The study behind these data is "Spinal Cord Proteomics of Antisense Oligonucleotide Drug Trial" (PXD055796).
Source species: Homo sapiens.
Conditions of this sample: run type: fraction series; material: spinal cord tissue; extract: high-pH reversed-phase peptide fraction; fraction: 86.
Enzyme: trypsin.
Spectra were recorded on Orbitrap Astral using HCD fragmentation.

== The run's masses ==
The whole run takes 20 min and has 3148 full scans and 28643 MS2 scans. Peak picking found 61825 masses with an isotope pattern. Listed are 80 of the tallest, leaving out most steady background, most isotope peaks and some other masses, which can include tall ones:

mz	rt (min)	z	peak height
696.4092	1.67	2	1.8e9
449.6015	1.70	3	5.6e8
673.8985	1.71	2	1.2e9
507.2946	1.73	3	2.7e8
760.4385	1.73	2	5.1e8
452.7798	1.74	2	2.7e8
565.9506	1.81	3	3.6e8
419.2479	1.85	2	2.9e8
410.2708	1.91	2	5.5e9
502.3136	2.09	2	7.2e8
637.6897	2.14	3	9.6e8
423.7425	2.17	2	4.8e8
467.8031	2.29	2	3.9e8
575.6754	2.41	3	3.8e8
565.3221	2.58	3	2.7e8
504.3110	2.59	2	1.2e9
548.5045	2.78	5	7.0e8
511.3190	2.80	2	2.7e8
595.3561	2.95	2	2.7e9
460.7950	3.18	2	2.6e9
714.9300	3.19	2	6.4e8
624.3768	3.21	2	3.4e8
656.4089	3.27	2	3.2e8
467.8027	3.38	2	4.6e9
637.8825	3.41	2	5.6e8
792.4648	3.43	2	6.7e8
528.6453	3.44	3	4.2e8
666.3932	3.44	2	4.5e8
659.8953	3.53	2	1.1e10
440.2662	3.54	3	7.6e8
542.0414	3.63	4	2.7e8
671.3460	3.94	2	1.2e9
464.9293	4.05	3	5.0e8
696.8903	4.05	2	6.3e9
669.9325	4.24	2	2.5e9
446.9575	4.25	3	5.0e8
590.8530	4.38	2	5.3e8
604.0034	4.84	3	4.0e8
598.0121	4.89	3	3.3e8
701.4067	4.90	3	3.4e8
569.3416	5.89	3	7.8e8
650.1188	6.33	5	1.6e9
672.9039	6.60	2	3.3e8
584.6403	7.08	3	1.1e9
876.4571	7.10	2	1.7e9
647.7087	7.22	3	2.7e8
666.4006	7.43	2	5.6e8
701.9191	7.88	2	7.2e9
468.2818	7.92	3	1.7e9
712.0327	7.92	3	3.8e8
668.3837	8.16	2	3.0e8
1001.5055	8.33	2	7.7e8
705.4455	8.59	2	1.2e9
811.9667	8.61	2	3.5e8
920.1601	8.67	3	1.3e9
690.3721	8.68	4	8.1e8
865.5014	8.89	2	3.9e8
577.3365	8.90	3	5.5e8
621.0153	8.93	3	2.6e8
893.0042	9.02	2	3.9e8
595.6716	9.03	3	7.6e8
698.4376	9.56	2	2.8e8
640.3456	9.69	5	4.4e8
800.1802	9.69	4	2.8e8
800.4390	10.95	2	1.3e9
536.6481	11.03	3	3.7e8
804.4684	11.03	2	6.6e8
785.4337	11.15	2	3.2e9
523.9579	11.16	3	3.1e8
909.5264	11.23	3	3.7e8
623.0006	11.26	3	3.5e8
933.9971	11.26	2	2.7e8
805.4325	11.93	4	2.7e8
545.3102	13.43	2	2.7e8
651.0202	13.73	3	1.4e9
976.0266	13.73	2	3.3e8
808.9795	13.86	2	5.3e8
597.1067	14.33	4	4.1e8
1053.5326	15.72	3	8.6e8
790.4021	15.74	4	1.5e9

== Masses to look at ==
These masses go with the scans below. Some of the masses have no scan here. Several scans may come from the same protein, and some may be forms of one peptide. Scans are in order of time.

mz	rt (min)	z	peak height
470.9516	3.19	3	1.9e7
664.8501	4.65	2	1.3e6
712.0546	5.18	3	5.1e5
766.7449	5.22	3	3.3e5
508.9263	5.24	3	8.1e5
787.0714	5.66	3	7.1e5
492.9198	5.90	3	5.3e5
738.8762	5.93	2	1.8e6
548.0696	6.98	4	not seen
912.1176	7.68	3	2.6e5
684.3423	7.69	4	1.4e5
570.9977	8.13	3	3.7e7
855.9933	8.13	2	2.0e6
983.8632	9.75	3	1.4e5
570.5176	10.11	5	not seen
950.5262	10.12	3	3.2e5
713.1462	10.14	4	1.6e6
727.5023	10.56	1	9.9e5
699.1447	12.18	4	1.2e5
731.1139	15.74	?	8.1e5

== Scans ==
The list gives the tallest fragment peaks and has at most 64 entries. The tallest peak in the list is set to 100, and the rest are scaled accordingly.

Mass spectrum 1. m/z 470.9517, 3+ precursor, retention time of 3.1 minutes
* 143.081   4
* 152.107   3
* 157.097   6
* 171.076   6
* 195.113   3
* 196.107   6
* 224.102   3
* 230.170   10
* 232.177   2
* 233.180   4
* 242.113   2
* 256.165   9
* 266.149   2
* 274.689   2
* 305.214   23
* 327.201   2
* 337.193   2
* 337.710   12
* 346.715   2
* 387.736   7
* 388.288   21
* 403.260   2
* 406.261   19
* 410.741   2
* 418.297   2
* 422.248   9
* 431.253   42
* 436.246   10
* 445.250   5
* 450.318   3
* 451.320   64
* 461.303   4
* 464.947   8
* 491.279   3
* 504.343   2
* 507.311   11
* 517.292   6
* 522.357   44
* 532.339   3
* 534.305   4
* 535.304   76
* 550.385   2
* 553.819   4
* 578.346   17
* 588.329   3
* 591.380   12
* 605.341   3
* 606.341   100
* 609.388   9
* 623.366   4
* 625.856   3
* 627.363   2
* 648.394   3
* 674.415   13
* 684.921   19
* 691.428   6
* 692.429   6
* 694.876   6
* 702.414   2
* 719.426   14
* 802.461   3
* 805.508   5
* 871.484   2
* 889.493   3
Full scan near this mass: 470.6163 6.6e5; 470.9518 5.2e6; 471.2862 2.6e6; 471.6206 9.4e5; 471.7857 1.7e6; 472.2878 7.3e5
Assignments:
m/z 451.320: y1 +K[+304.2071]
m/z 274.689: y2^2 +P
m/z 692.429: y4 +GS
m/z 346.715: y4^2
m/z 805.508: y5 +L
m/z 403.260: y5^2
m/z 606.341: b3 +[+304.2071]-EAT
m/z 719.426: b4 +L
m/z 674.415: y4-H2O
m/z 337.710: y4-H2O^2
m/z 588.329: b3-H2O
m/z 406.261: a1
m/z 578.346: a3
m/z 691.428: a4
m/z 464.947: p-H2O^3
m/z 224.102: int GSP-H2O
m/z 242.113: int GSP
m/z 305.214: cleaved tag
Assignment: [+304.2071]-EATLGSPK[+304.2071] [about even] / [+304.2071]-ETALGSPK[+304.2071] [about even]
Two adjacent residues could be the other way round.
From: Ankyrin-2 (ANK2, Q01484), if the peptide is right

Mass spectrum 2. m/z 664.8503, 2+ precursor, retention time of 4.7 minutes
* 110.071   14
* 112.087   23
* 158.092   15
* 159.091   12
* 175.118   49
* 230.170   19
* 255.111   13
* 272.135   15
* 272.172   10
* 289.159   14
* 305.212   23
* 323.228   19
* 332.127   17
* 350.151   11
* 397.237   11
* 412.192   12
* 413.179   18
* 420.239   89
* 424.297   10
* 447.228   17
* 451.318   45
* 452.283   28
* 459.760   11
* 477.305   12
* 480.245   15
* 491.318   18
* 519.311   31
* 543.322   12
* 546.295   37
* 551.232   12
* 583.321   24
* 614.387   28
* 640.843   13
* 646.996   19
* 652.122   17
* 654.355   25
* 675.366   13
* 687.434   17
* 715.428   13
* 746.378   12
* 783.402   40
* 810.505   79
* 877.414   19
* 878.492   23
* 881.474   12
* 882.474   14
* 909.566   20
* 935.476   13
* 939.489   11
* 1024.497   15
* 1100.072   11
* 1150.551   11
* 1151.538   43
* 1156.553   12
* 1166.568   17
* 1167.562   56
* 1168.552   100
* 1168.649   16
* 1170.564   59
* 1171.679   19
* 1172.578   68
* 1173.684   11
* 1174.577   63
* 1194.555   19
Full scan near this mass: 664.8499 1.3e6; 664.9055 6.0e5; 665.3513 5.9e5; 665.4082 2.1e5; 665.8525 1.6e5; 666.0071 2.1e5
Assignments:
m/z 175.118: y1 +R
m/z 289.159: y2 +N
m/z 447.228: y4 +GT
m/z 546.295: y5 +V
m/z 746.378: y7 +AE
m/z 877.414: y8 +M
m/z 452.283: b1 +[+304.2071]-F
m/z 583.321: b2 +M
m/z 654.355: b3 +A
m/z 783.402: b4 +E
m/z 882.474: b5 +V
m/z 939.489: b6 +G
m/z 158.092: y1-NH3
m/z 272.135: y2-NH3
m/z 332.127: int MAE
m/z 112.087: imm. R-NH3
m/z 305.212: cleaved tag
Assignment: [+304.2071]-FMAEVGTNR [almost certain]
From: Signal transducer and activator of transcription 6 (STAT6, P42226)

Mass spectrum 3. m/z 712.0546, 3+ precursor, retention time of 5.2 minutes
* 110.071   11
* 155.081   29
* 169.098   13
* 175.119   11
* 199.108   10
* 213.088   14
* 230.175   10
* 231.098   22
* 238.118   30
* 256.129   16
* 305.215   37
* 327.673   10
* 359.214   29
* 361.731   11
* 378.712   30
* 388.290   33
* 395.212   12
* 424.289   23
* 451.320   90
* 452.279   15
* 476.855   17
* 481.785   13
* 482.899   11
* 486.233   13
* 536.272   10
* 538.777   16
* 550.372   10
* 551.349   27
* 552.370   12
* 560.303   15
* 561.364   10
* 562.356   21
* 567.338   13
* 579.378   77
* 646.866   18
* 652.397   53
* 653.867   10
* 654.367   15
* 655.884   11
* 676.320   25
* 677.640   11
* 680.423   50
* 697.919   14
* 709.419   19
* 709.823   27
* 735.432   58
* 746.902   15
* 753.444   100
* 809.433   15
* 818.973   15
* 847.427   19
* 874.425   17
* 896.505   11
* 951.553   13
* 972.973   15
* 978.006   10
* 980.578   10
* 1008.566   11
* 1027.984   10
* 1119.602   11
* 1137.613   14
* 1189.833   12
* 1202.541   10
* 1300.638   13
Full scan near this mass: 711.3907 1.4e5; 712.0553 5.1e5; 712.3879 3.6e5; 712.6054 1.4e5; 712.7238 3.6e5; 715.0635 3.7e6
Assignments:
m/z 451.320: y1 +K[+304.2071]
m/z 579.378: y2 +Q
m/z 680.423: y3 +T
m/z 896.505: y5 +SE
m/z 452.279: b1 +[+304.2071]-F
m/z 551.349: b2 +V
m/z 652.397: b3 +T
m/z 753.444: b4 +T
m/z 1008.566: b7 +PGT
m/z 1137.613: b8 +E
m/z 561.364: y2-H2O
m/z 562.356: y2-NH3
m/z 735.432: b4-H2O
m/z 1119.602: b8-H2O
m/z 424.289: a1
m/z 980.578: a7
m/z 155.081: int PG
m/z 199.108: int TP
m/z 213.088: int TE-H2O
m/z 231.098: int TE
m/z 238.118: int TPG-H2O
m/z 256.129: int TPG
m/z 305.215: cleaved tag
Assignment: [+304.2071]-FVTTPGTETSETQK[+304.2071] [almost certain]
From: Ankyrin-2 (ANK2, Q01484)

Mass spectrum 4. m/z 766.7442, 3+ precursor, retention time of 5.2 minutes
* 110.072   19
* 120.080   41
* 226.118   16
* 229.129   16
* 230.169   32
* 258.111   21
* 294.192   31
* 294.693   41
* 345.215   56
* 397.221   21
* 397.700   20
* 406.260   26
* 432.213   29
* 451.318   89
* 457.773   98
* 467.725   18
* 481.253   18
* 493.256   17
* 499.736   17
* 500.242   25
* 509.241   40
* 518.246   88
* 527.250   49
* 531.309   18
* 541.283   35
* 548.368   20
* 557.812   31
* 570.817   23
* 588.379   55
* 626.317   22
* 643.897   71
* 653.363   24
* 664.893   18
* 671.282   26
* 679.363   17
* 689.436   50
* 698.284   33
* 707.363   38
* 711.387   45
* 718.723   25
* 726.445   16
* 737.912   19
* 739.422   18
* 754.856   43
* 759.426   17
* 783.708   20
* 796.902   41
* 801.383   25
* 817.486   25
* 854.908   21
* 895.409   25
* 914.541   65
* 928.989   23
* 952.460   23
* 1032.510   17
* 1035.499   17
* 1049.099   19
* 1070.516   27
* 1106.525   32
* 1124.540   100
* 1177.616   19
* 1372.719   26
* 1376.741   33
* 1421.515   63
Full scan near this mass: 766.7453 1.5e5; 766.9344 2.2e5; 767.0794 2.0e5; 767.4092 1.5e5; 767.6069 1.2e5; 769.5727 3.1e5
Assignments:
m/z 451.318: y1 +K[+304.2071]
m/z 588.379: y2 +H
m/z 294.693: y2^2
m/z 689.436: y3 +T
m/z 345.215: y3^2
m/z 817.486: y4 +Q
m/z 914.541: y5 +P
m/z 457.773: y5^2
m/z 531.309: y6^2 +F
m/z 406.260: b1 +[+304.2071]-T
m/z 707.363: b4 +EGD
m/z 952.460: b7 +SSA
m/z 1124.540: b9 +TA
m/z 664.893: y9-H2O^2
m/z 1035.499: b8-H2O
m/z 1106.525: b9-H2O
m/z 679.363: a4
m/z 110.072: imm. H
m/z 120.080: imm. F
Assignment: [+304.2071]-TEGDSSATALFPQTHK[+304.2071] [almost certain]
From: Ankyrin-2 (ANK2, Q01484)

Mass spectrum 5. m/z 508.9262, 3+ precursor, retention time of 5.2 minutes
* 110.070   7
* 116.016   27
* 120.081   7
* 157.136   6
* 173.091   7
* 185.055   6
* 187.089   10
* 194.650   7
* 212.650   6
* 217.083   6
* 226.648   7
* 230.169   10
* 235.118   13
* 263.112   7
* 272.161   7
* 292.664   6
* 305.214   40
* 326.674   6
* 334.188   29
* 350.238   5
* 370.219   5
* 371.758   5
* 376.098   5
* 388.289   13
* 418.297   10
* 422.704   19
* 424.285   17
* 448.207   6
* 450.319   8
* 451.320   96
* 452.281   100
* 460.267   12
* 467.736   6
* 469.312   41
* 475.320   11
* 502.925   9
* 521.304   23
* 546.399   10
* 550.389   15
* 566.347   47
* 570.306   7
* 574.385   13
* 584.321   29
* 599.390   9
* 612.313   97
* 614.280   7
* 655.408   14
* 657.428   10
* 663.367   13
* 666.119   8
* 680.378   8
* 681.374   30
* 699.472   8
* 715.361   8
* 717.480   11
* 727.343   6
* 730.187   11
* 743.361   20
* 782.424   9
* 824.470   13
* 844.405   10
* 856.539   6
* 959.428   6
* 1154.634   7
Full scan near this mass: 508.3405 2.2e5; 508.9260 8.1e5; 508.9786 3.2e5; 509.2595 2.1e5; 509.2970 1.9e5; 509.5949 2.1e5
Assignments:
m/z 451.320: y1 +K[+304.2071]
m/z 566.347: y2 +D
m/z 681.374: y3 +D
m/z 782.424: y4 +T
m/z 452.281: b1 +[+304.2071]-F
m/z 612.313: b2 +C[+57.0215]
m/z 743.361: b3 +M
m/z 844.405: b4 +T
m/z 959.428: b5 +D
m/z 663.367: y3-H2O
m/z 424.285: a1
m/z 584.321: a2
m/z 715.361: a3
m/z 502.925: p-H2O^3
m/z 217.083: int TD
m/z 120.081: imm. F
m/z 305.214: cleaved tag
Assignment: [+304.2071]-FC[+57.0215]MTDDK[+304.2071] [almost certain]
From: Ankyrin-2 (ANK2, Q01484) (or a close relative)

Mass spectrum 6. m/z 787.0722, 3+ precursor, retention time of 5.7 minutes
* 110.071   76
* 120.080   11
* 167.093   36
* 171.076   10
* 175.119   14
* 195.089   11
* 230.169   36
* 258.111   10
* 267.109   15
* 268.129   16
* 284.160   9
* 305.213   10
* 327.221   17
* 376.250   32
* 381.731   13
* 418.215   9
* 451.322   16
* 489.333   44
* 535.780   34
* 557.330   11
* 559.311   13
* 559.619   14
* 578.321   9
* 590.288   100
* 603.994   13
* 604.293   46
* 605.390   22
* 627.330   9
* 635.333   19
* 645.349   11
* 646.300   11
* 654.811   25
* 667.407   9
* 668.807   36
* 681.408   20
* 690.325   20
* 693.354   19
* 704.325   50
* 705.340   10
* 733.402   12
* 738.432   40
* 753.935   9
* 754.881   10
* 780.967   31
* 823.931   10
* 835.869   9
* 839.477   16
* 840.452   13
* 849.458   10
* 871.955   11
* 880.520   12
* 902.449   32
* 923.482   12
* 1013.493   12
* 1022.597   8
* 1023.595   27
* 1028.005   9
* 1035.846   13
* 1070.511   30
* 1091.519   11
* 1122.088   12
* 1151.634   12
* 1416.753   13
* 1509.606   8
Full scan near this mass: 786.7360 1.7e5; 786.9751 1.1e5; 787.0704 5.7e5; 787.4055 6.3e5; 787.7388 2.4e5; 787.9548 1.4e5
Assignments:
m/z 451.322: y1 +K[+304.2071]
m/z 681.408: y3 +TE
m/z 738.432: y4 +G
m/z 839.477: y5 +T
m/z 1023.595: y7 +AL
m/z 645.349: y9^2 +HE
m/z 376.250: b1 +[+304.2071]-A
m/z 489.333: b2 +L
m/z 1013.493: b6
m/z 1070.511: b7 +G
m/z 604.293: b8^2 +H
m/z 668.807: b9^2 +E
m/z 704.325: b10^2 +A
m/z 110.071: imm. H
m/z 120.080: imm. F
m/z 305.213: cleaved tag
Assignment: [+304.2071]-ALFC[+57.0215]GC[+57.0215]GHEALTGTEK[+304.2071] [almost certain]
From: Myelin proteolipid protein (PLP1, P60201)

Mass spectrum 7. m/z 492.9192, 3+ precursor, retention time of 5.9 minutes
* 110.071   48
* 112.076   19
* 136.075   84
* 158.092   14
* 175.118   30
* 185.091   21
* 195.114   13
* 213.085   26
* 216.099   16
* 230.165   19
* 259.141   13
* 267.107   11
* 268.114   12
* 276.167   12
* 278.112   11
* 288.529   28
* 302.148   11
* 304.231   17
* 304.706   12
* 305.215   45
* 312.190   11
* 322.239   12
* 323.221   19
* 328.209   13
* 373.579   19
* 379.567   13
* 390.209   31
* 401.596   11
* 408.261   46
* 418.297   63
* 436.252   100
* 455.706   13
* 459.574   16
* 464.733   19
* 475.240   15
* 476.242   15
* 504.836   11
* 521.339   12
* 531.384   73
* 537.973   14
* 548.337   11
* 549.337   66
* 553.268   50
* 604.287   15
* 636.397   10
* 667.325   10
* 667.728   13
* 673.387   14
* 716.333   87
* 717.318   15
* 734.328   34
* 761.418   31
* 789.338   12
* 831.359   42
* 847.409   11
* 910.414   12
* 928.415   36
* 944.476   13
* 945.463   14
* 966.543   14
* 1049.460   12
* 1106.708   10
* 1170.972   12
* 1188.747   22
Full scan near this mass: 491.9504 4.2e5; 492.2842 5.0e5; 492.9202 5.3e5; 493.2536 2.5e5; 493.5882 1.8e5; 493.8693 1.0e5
Assignments:
m/z 175.118: y1 +R
m/z 276.167: y2 +T
m/z 390.209: y3 +N
m/z 553.268: y4 +Y
m/z 716.333: y5 +Y
m/z 831.359: y6 +D
m/z 928.415: y7 +P
m/z 436.252: b1 +[+304.2071]-M
m/z 549.337: b2 +L
m/z 761.418: b4 +PD
m/z 158.092: y1-NH3
m/z 259.141: y2-NH3
m/z 910.414: y7-H2O
m/z 455.706: y7-H2O^2
m/z 408.261: a1
m/z 521.339: a2
m/z 185.091: int PD-CO
m/z 213.085: int PD
m/z 216.099: int NT
m/z 278.112: int YN
m/z 136.075: imm. Y
m/z 305.215: cleaved tag
Assignment: [+304.2071]-MLPDYYNTR [almost certain]
From: TBC1 domain family member 9B (TBC1D9B, Q66K14) (or a close relative)

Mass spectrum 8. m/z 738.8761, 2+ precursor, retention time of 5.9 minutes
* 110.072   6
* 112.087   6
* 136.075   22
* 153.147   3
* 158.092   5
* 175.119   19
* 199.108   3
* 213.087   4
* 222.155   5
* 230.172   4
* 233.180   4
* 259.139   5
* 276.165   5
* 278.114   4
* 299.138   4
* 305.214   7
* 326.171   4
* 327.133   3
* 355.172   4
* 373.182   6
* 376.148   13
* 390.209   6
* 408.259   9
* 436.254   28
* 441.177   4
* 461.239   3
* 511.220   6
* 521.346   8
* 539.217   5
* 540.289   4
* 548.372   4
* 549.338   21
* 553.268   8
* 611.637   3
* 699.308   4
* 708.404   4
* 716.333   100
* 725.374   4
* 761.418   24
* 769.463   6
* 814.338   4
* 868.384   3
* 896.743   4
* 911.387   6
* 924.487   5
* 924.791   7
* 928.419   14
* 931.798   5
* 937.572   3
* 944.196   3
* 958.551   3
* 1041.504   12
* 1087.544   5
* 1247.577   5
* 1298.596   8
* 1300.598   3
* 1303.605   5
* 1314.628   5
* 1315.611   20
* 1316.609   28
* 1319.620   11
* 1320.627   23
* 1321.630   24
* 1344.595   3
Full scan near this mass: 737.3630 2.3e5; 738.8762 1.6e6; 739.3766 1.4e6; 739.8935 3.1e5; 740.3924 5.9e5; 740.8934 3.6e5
The same neutral mass as scan 7, at another charge and at about the same time. Recurring here: scan 7's b2, b4, y1, y2, y3, y4, y5 and y7.
Assignments:
m/z 175.119: y1 +R
m/z 276.165: y2 +T
m/z 390.209: y3 +N
m/z 553.268: y4 +Y
m/z 716.333: y5 +Y
m/z 928.419: y7 +PD
m/z 1041.504: y8 +L
m/z 436.254: b1 +[+304.2071]-M
m/z 549.338: b2 +L
m/z 761.418: b4 +PD
m/z 924.487: b5 +Y
m/z 1087.544: b6 +Y
m/z 158.092: y1-NH3
m/z 259.139: y2-NH3
m/z 373.182: y3-NH3
m/z 699.308: y5-NH3
m/z 814.338: y6-NH3
m/z 911.387: y7-NH3
m/z 408.259: a1
m/z 521.346: a2
m/z 213.087: int PD
m/z 278.114: int YN
m/z 299.138: int YY-CO
m/z 326.171: int LPD
m/z 327.133: int YY
m/z 376.148: int PDY
m/z 441.177: int YYN
m/z 539.217: int PDYY
m/z 112.087: imm. R-NH3
m/z 136.075: imm. Y
m/z 305.214: cleaved tag
Assignment: [+304.2071]-MLPDYYNTR [almost certain]
From: TBC1 domain family member 9B (TBC1D9B, Q66K14) (or a close relative)

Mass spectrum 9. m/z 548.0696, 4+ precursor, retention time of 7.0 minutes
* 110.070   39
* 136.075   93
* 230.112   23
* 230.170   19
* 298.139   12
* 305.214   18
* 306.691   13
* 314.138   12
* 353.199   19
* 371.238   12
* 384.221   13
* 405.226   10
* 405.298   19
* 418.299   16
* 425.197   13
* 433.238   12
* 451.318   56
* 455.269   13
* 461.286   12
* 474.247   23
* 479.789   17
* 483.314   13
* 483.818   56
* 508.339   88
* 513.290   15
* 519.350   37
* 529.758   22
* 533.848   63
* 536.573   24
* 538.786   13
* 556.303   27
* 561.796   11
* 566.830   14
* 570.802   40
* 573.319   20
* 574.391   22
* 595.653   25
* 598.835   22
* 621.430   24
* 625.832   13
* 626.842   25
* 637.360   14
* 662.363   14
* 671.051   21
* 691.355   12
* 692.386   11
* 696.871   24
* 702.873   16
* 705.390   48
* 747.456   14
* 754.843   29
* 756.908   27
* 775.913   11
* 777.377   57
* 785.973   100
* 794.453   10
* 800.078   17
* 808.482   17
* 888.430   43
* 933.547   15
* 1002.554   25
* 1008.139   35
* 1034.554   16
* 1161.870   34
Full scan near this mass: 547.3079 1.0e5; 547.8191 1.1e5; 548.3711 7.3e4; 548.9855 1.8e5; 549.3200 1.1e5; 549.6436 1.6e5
Assignments:
m/z 451.318: y1 +K[+304.2071]
m/z 508.339: y2 +G
m/z 621.430: y3 +L
m/z 691.355: b3 +[+304.2071]-EEQ
m/z 626.842: b8^2
m/z 662.363: b9^2 +A
m/z 696.871: b10-H2O^2
m/z 110.070: imm. H
m/z 305.214: cleaved tag
Assignment: [+304.2071]-EEQTPLHIASRLGK[+304.2071] selected as M+2 [more likely than not] / [+304.2071]-EEQ[+0.9840]TPLHIASRLGK[+304.2071] selected as M+1 [less likely]
The extra dalton could be deamidation or an isotope peak.
From: Ankyrin-2 (ANK2, Q01484)

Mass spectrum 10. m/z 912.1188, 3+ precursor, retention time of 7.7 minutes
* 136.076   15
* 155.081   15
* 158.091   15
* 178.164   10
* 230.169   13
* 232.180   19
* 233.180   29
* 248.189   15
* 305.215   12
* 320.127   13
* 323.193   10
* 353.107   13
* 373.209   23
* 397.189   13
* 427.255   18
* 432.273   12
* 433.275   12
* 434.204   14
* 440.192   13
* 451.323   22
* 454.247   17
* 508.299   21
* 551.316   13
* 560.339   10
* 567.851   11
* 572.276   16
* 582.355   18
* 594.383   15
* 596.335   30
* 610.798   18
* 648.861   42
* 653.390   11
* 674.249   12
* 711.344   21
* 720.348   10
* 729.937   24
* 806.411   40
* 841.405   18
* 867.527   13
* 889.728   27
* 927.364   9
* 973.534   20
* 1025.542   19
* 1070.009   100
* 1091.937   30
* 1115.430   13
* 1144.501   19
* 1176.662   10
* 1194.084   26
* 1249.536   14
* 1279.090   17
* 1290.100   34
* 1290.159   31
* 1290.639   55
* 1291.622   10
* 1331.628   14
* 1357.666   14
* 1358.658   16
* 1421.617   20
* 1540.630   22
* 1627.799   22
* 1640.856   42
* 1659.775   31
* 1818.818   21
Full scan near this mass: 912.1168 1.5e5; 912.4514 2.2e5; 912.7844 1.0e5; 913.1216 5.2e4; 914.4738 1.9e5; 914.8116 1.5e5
Assignments:
m/z 451.323: y1 +K[+304.2071]
m/z 582.355: y2 +M
m/z 653.390: y3 +A
m/z 1025.542: y6 +NEE
m/z 1070.009: y15^2
m/z 433.275: b1 +[+304.2071]-Q
m/z 596.335: b2 +Y
m/z 610.798: y8-NH3^2
m/z 136.076: imm. Y
m/z 305.215: cleaved tag
Assignment: [+304.2071]-QYSSYNFFRPDNEEAMK[+304.2071] [highly likely]
From: 6-phosphofructo-2-kinase/fructose-2,6-bisphosphatase 3 (PFKFB3, Q16875)

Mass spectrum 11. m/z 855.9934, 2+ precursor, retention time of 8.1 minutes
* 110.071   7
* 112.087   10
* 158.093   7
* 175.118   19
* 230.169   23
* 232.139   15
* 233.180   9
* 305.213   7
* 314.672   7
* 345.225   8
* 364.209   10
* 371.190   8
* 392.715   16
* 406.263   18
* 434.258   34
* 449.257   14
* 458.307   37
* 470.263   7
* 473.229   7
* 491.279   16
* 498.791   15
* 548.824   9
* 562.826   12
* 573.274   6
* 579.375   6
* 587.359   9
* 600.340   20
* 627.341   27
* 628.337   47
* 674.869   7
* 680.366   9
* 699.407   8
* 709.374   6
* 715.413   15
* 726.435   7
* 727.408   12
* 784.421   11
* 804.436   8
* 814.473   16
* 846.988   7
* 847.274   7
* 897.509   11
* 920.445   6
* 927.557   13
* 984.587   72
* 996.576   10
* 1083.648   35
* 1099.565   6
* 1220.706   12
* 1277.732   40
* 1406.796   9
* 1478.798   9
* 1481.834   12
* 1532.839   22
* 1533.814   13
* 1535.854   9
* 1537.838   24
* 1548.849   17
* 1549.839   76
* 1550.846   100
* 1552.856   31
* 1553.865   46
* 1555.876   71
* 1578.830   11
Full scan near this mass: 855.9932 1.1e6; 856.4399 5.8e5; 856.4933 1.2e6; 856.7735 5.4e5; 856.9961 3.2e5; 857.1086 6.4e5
Assignments:
m/z 175.118: y1 +R
m/z 232.139: y2 +G
m/z 345.225: y3 +L
m/z 458.307: y4 +L
m/z 587.359: y5 +E
m/z 715.413: y6 +Q
m/z 814.473: y7 +V
m/z 927.557: y8 +L
m/z 984.587: y9 +G
m/z 1083.648: y10 +V
m/z 1220.706: y11 +H
m/z 1277.732: y12 +G
m/z 434.258: b1 +[+304.2071]-E
m/z 491.279: b2 +G
m/z 628.337: b3 +H
m/z 727.408: b4 +V
m/z 784.421: b5 +G
m/z 897.509: b6 +L
m/z 449.257: b6^2
m/z 996.576: b7 +V
m/z 498.791: b7^2
m/z 562.826: b8^2 +Q
m/z 627.341: b9^2 +E
m/z 158.093: y1-NH3
m/z 674.869: b10-H2O^2
m/z 406.263: a1
m/z 600.340: a3
m/z 699.407: a4
m/z 846.988: p-H2O^2
m/z 371.190: int QEL
m/z 470.263: int LVQE
m/z 110.071: imm. H
m/z 112.087: imm. R-NH3
m/z 305.213: cleaved tag
Assignment: [+304.2071]-EGHVGLVQELLGR [almost certain]
From: Ankyrin-2 (ANK2, Q01484)

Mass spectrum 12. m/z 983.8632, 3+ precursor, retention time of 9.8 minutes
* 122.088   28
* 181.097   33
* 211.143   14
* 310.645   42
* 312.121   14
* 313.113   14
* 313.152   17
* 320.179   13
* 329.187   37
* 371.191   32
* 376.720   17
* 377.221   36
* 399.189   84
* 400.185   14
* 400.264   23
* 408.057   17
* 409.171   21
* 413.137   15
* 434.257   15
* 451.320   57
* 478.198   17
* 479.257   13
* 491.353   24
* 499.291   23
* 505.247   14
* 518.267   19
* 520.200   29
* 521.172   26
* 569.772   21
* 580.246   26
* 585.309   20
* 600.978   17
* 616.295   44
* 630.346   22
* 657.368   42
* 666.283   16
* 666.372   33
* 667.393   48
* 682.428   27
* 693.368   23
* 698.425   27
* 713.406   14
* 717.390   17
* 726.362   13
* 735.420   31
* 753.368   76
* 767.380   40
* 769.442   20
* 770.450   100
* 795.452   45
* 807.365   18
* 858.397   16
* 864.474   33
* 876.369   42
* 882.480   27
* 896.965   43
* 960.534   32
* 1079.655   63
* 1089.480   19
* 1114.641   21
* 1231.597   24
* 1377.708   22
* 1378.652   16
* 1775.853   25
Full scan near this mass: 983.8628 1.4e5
Assignments:
m/z 451.320: y1 +K[+304.2071]
m/z 667.393: y3 +SE
m/z 795.452: y5 +GA
m/z 882.480: y6 +S
m/z 499.291: b2 +[+304.2071]-HG
m/z 657.368: b4 +GT
m/z 329.187: b4^2
m/z 770.450: b5 +I
m/z 434.257: b6^2 +P
m/z 1079.655: b8 +IV
m/z 864.474: y6-H2O
m/z 320.179: b4-H2O^2
m/z 376.720: b5-H2O^2
m/z 399.189: int PTAE
Assignment: [+304.2071]-HGGTIPIVPTAEFQDSISGASEK[+304.2071] [highly likely]
From: Glutamate dehydrogenase 2, mitochondrial (GLUD2, P49448)

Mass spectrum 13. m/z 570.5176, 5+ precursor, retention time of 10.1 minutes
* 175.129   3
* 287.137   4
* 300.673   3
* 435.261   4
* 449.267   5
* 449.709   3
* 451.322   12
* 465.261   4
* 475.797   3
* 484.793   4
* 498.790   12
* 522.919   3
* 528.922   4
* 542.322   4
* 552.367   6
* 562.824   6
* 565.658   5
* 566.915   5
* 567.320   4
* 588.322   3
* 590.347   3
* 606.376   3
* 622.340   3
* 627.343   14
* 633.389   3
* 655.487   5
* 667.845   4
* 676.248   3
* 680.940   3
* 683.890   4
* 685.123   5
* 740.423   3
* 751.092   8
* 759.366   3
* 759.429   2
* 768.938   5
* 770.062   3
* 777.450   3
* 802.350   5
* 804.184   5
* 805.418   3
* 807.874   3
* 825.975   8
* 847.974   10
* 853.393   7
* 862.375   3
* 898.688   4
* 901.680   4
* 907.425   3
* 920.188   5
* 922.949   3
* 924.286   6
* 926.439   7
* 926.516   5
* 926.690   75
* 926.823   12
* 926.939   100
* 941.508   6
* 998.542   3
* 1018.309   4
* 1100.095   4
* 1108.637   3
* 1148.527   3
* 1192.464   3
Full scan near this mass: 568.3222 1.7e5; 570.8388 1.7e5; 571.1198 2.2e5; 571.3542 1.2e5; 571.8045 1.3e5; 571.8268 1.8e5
Assignments:
m/z 451.322: y1 +K[+304.2071]
m/z 552.367: y2 +T
m/z 926.516: y15^2
m/z 449.267: b6^2
m/z 498.790: b7^2 +V
m/z 562.824: b8^2 +Q
m/z 627.343: b9^2 +E
m/z 683.890: b10^2 +L
m/z 740.423: b11^2 +L
m/z 768.938: b12^2 +G
m/z 606.376: y3-NH3
m/z 566.915: p-NH3^5
Assignment: [+304.2071]-EGHVGLVQELLGRGSSVDSATK[+304.2071] selected as M+1 [more likely than not]
From: Ankyrin-2 (ANK2, Q01484), if the peptide is right

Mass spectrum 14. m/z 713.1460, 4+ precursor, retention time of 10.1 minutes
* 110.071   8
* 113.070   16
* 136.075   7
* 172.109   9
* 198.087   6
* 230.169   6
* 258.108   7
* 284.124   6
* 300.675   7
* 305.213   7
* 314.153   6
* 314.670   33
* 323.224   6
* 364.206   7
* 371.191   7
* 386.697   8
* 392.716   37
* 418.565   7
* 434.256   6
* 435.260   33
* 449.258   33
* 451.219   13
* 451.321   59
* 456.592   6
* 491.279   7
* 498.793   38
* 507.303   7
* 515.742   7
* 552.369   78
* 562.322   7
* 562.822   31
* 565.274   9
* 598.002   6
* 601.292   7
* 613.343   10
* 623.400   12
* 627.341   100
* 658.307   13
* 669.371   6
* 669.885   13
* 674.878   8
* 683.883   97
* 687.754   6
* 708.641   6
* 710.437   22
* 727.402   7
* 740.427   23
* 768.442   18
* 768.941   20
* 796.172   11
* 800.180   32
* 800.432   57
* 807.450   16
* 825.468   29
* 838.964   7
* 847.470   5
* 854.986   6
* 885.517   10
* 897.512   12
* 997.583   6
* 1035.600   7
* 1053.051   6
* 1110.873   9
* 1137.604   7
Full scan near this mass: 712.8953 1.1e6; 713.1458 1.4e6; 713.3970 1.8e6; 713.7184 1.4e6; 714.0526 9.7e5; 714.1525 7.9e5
Assignments:
m/z 451.321: y1 +K[+304.2071]
m/z 552.369: y2 +T
m/z 623.400: y3 +A
m/z 710.437: y4 +S
m/z 825.468: y5 +D
m/z 434.256: b1 +[+304.2071]-E
m/z 491.279: b2 +G
m/z 314.670: b3^2 +H
m/z 727.402: b4 +V
m/z 364.206: b4^2
m/z 392.716: b5^2 +G
m/z 897.512: b6 +L
m/z 449.258: b6^2
m/z 498.793: b7^2 +V
m/z 562.822: b8^2 +Q
m/z 627.341: b9^2 +E
m/z 683.883: b10^2 +L
m/z 740.427: b11^2 +L
m/z 768.941: b12^2 +G
m/z 807.450: y5-H2O
m/z 1137.604: y9-H2O
m/z 674.878: b10-H2O^2
m/z 258.108: int QE
m/z 371.191: int QEL
m/z 110.071: imm. H
m/z 305.213: cleaved tag
Assignment: [+304.2071]-EGHVGLVQELLGRGSSVDSATK[+304.2071] selected as M+2 [highly likely]
From: Ankyrin-2 (ANK2, Q01484)

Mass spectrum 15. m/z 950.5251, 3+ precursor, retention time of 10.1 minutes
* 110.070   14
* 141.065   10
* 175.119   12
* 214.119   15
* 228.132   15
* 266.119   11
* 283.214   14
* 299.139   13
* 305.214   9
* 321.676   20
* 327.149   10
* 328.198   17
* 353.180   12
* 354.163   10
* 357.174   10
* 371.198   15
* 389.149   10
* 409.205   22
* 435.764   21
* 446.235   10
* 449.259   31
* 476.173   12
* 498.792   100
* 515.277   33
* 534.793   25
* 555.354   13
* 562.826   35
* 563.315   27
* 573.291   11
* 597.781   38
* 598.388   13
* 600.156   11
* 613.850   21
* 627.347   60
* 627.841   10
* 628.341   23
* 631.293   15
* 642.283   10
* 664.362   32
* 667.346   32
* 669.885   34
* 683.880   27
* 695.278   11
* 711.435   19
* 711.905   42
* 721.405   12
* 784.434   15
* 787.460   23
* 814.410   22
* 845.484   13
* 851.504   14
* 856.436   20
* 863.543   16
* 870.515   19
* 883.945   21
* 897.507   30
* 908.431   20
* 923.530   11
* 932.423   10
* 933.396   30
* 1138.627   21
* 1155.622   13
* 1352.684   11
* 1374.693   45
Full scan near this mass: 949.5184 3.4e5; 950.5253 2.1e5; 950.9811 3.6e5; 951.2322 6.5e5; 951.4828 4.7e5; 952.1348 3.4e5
Assignments: -
Assignment: unassigned

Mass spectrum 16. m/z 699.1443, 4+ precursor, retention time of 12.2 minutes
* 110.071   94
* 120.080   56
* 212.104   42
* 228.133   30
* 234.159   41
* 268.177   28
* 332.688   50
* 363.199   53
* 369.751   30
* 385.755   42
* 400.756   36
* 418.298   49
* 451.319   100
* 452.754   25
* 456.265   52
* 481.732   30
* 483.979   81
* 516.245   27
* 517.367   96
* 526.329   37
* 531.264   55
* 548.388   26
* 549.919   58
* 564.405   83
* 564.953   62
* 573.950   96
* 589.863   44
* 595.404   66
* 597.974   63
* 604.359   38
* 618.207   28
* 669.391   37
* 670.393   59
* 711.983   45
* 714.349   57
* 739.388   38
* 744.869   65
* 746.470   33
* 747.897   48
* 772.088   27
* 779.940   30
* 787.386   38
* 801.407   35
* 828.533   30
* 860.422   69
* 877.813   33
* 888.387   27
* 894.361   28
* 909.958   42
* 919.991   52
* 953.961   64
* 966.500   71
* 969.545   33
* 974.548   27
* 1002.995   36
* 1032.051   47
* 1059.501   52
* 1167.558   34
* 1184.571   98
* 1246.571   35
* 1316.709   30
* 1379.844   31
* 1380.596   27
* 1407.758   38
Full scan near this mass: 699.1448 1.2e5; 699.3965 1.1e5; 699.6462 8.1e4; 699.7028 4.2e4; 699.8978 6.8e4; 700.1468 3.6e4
Assignments:
m/z 451.319: y1 +K[+304.2071]
m/z 564.405: y2 +I
m/z 670.393: y9^2
m/z 1032.051: y16^2
m/z 418.298: b1 +[+304.2071]-I
m/z 517.367: b2 +V
m/z 860.422: b13^2
m/z 909.958: b14^2 +V
m/z 966.500: b15^2 +L
m/z 746.470: y4-NH3
m/z 787.386: b12-H2O^2
m/z 110.071: imm. H
Assignment: [+304.2071]-IVITGDADIDHDQVLVQAIK[+304.2071] + a sodium ion in place of a proton (+21.982 Da) (site open) [about even]
From: Protein 4.1 (EPB41, P11171), if the peptide is right

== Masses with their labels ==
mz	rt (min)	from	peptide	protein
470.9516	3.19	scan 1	[+304.2071]-EATLGSPK[+304.2071] (only a guess)	ANK2, if the peptide is right
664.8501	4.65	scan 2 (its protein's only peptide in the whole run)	[+304.2071]-FMAEVGTNR	STAT6 (rests on one peptide)
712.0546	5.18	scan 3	[+304.2071]-FVTTPGTETSETQK[+304.2071]	ANK2
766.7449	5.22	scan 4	[+304.2071]-TEGDSSATALFPQTHK[+304.2071]	ANK2
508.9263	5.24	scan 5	[+304.2071]-FC[+57.0215]MTDDK[+304.2071]	ANK2 (or a close relative)
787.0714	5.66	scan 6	[+304.2071]-ALFC[+57.0215]GC[+57.0215]GHEALTGTEK[+304.2071]	PLP1
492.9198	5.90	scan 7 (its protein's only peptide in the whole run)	[+304.2071]-MLPDYYNTR	TBC1D9B (or a close relative) (rests on one peptide)
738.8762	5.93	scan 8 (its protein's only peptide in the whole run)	[+304.2071]-MLPDYYNTR	TBC1D9B (or a close relative) (rests on one peptide)
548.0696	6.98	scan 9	[+304.2071]-EEQTPLHIASRLGK[+304.2071] selected as M+2 (uncertain)	ANK2
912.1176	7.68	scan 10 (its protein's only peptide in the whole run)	[+304.2071]-QYSSYNFFRPDNEEAMK[+304.2071]	PFKFB3 (rests on one peptide)
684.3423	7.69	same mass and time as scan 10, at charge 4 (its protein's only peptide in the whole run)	[+304.2071]-QYSSYNFFRPDNEEAMK[+304.2071]	PFKFB3 (rests on one peptide)
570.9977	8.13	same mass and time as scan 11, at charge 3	[+304.2071]-EGHVGLVQELLGR	ANK2
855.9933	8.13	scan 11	[+304.2071]-EGHVGLVQELLGR	ANK2
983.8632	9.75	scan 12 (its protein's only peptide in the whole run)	[+304.2071]-HGGTIPIVPTAEFQDSISGASEK[+304.2071]	GLUD2 (rests on one peptide)
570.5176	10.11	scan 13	[+304.2071]-EGHVGLVQELLGRGSSVDSATK[+304.2071] selected as M+1 (uncertain)	ANK2, if the peptide is right
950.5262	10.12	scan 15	unassigned	-
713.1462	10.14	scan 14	[+304.2071]-EGHVGLVQELLGRGSSVDSATK[+304.2071] selected as M+2	ANK2
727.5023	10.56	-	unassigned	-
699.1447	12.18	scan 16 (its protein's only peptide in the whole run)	[+304.2071]-IVITGDADIDHDQVLVQAIK[+304.2071] plus a sodium ion in place of a proton (+21.982 Da), site not determined (only a guess)	EPB41, if the peptide is right (rests on one peptide)
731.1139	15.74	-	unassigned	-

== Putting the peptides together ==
- Scans 3, 4, 5, 9, 11 and 14: 6 peptides of Ankyrin-2 (ANK2, Q01484). These scans cover residues 74-95, 496-509, 1347-1353, 3731-3746 and 3773-3786 of its 3957 residues. 1 of the peptides could also come from a close relative. Scans 1 and 13 may belong here too.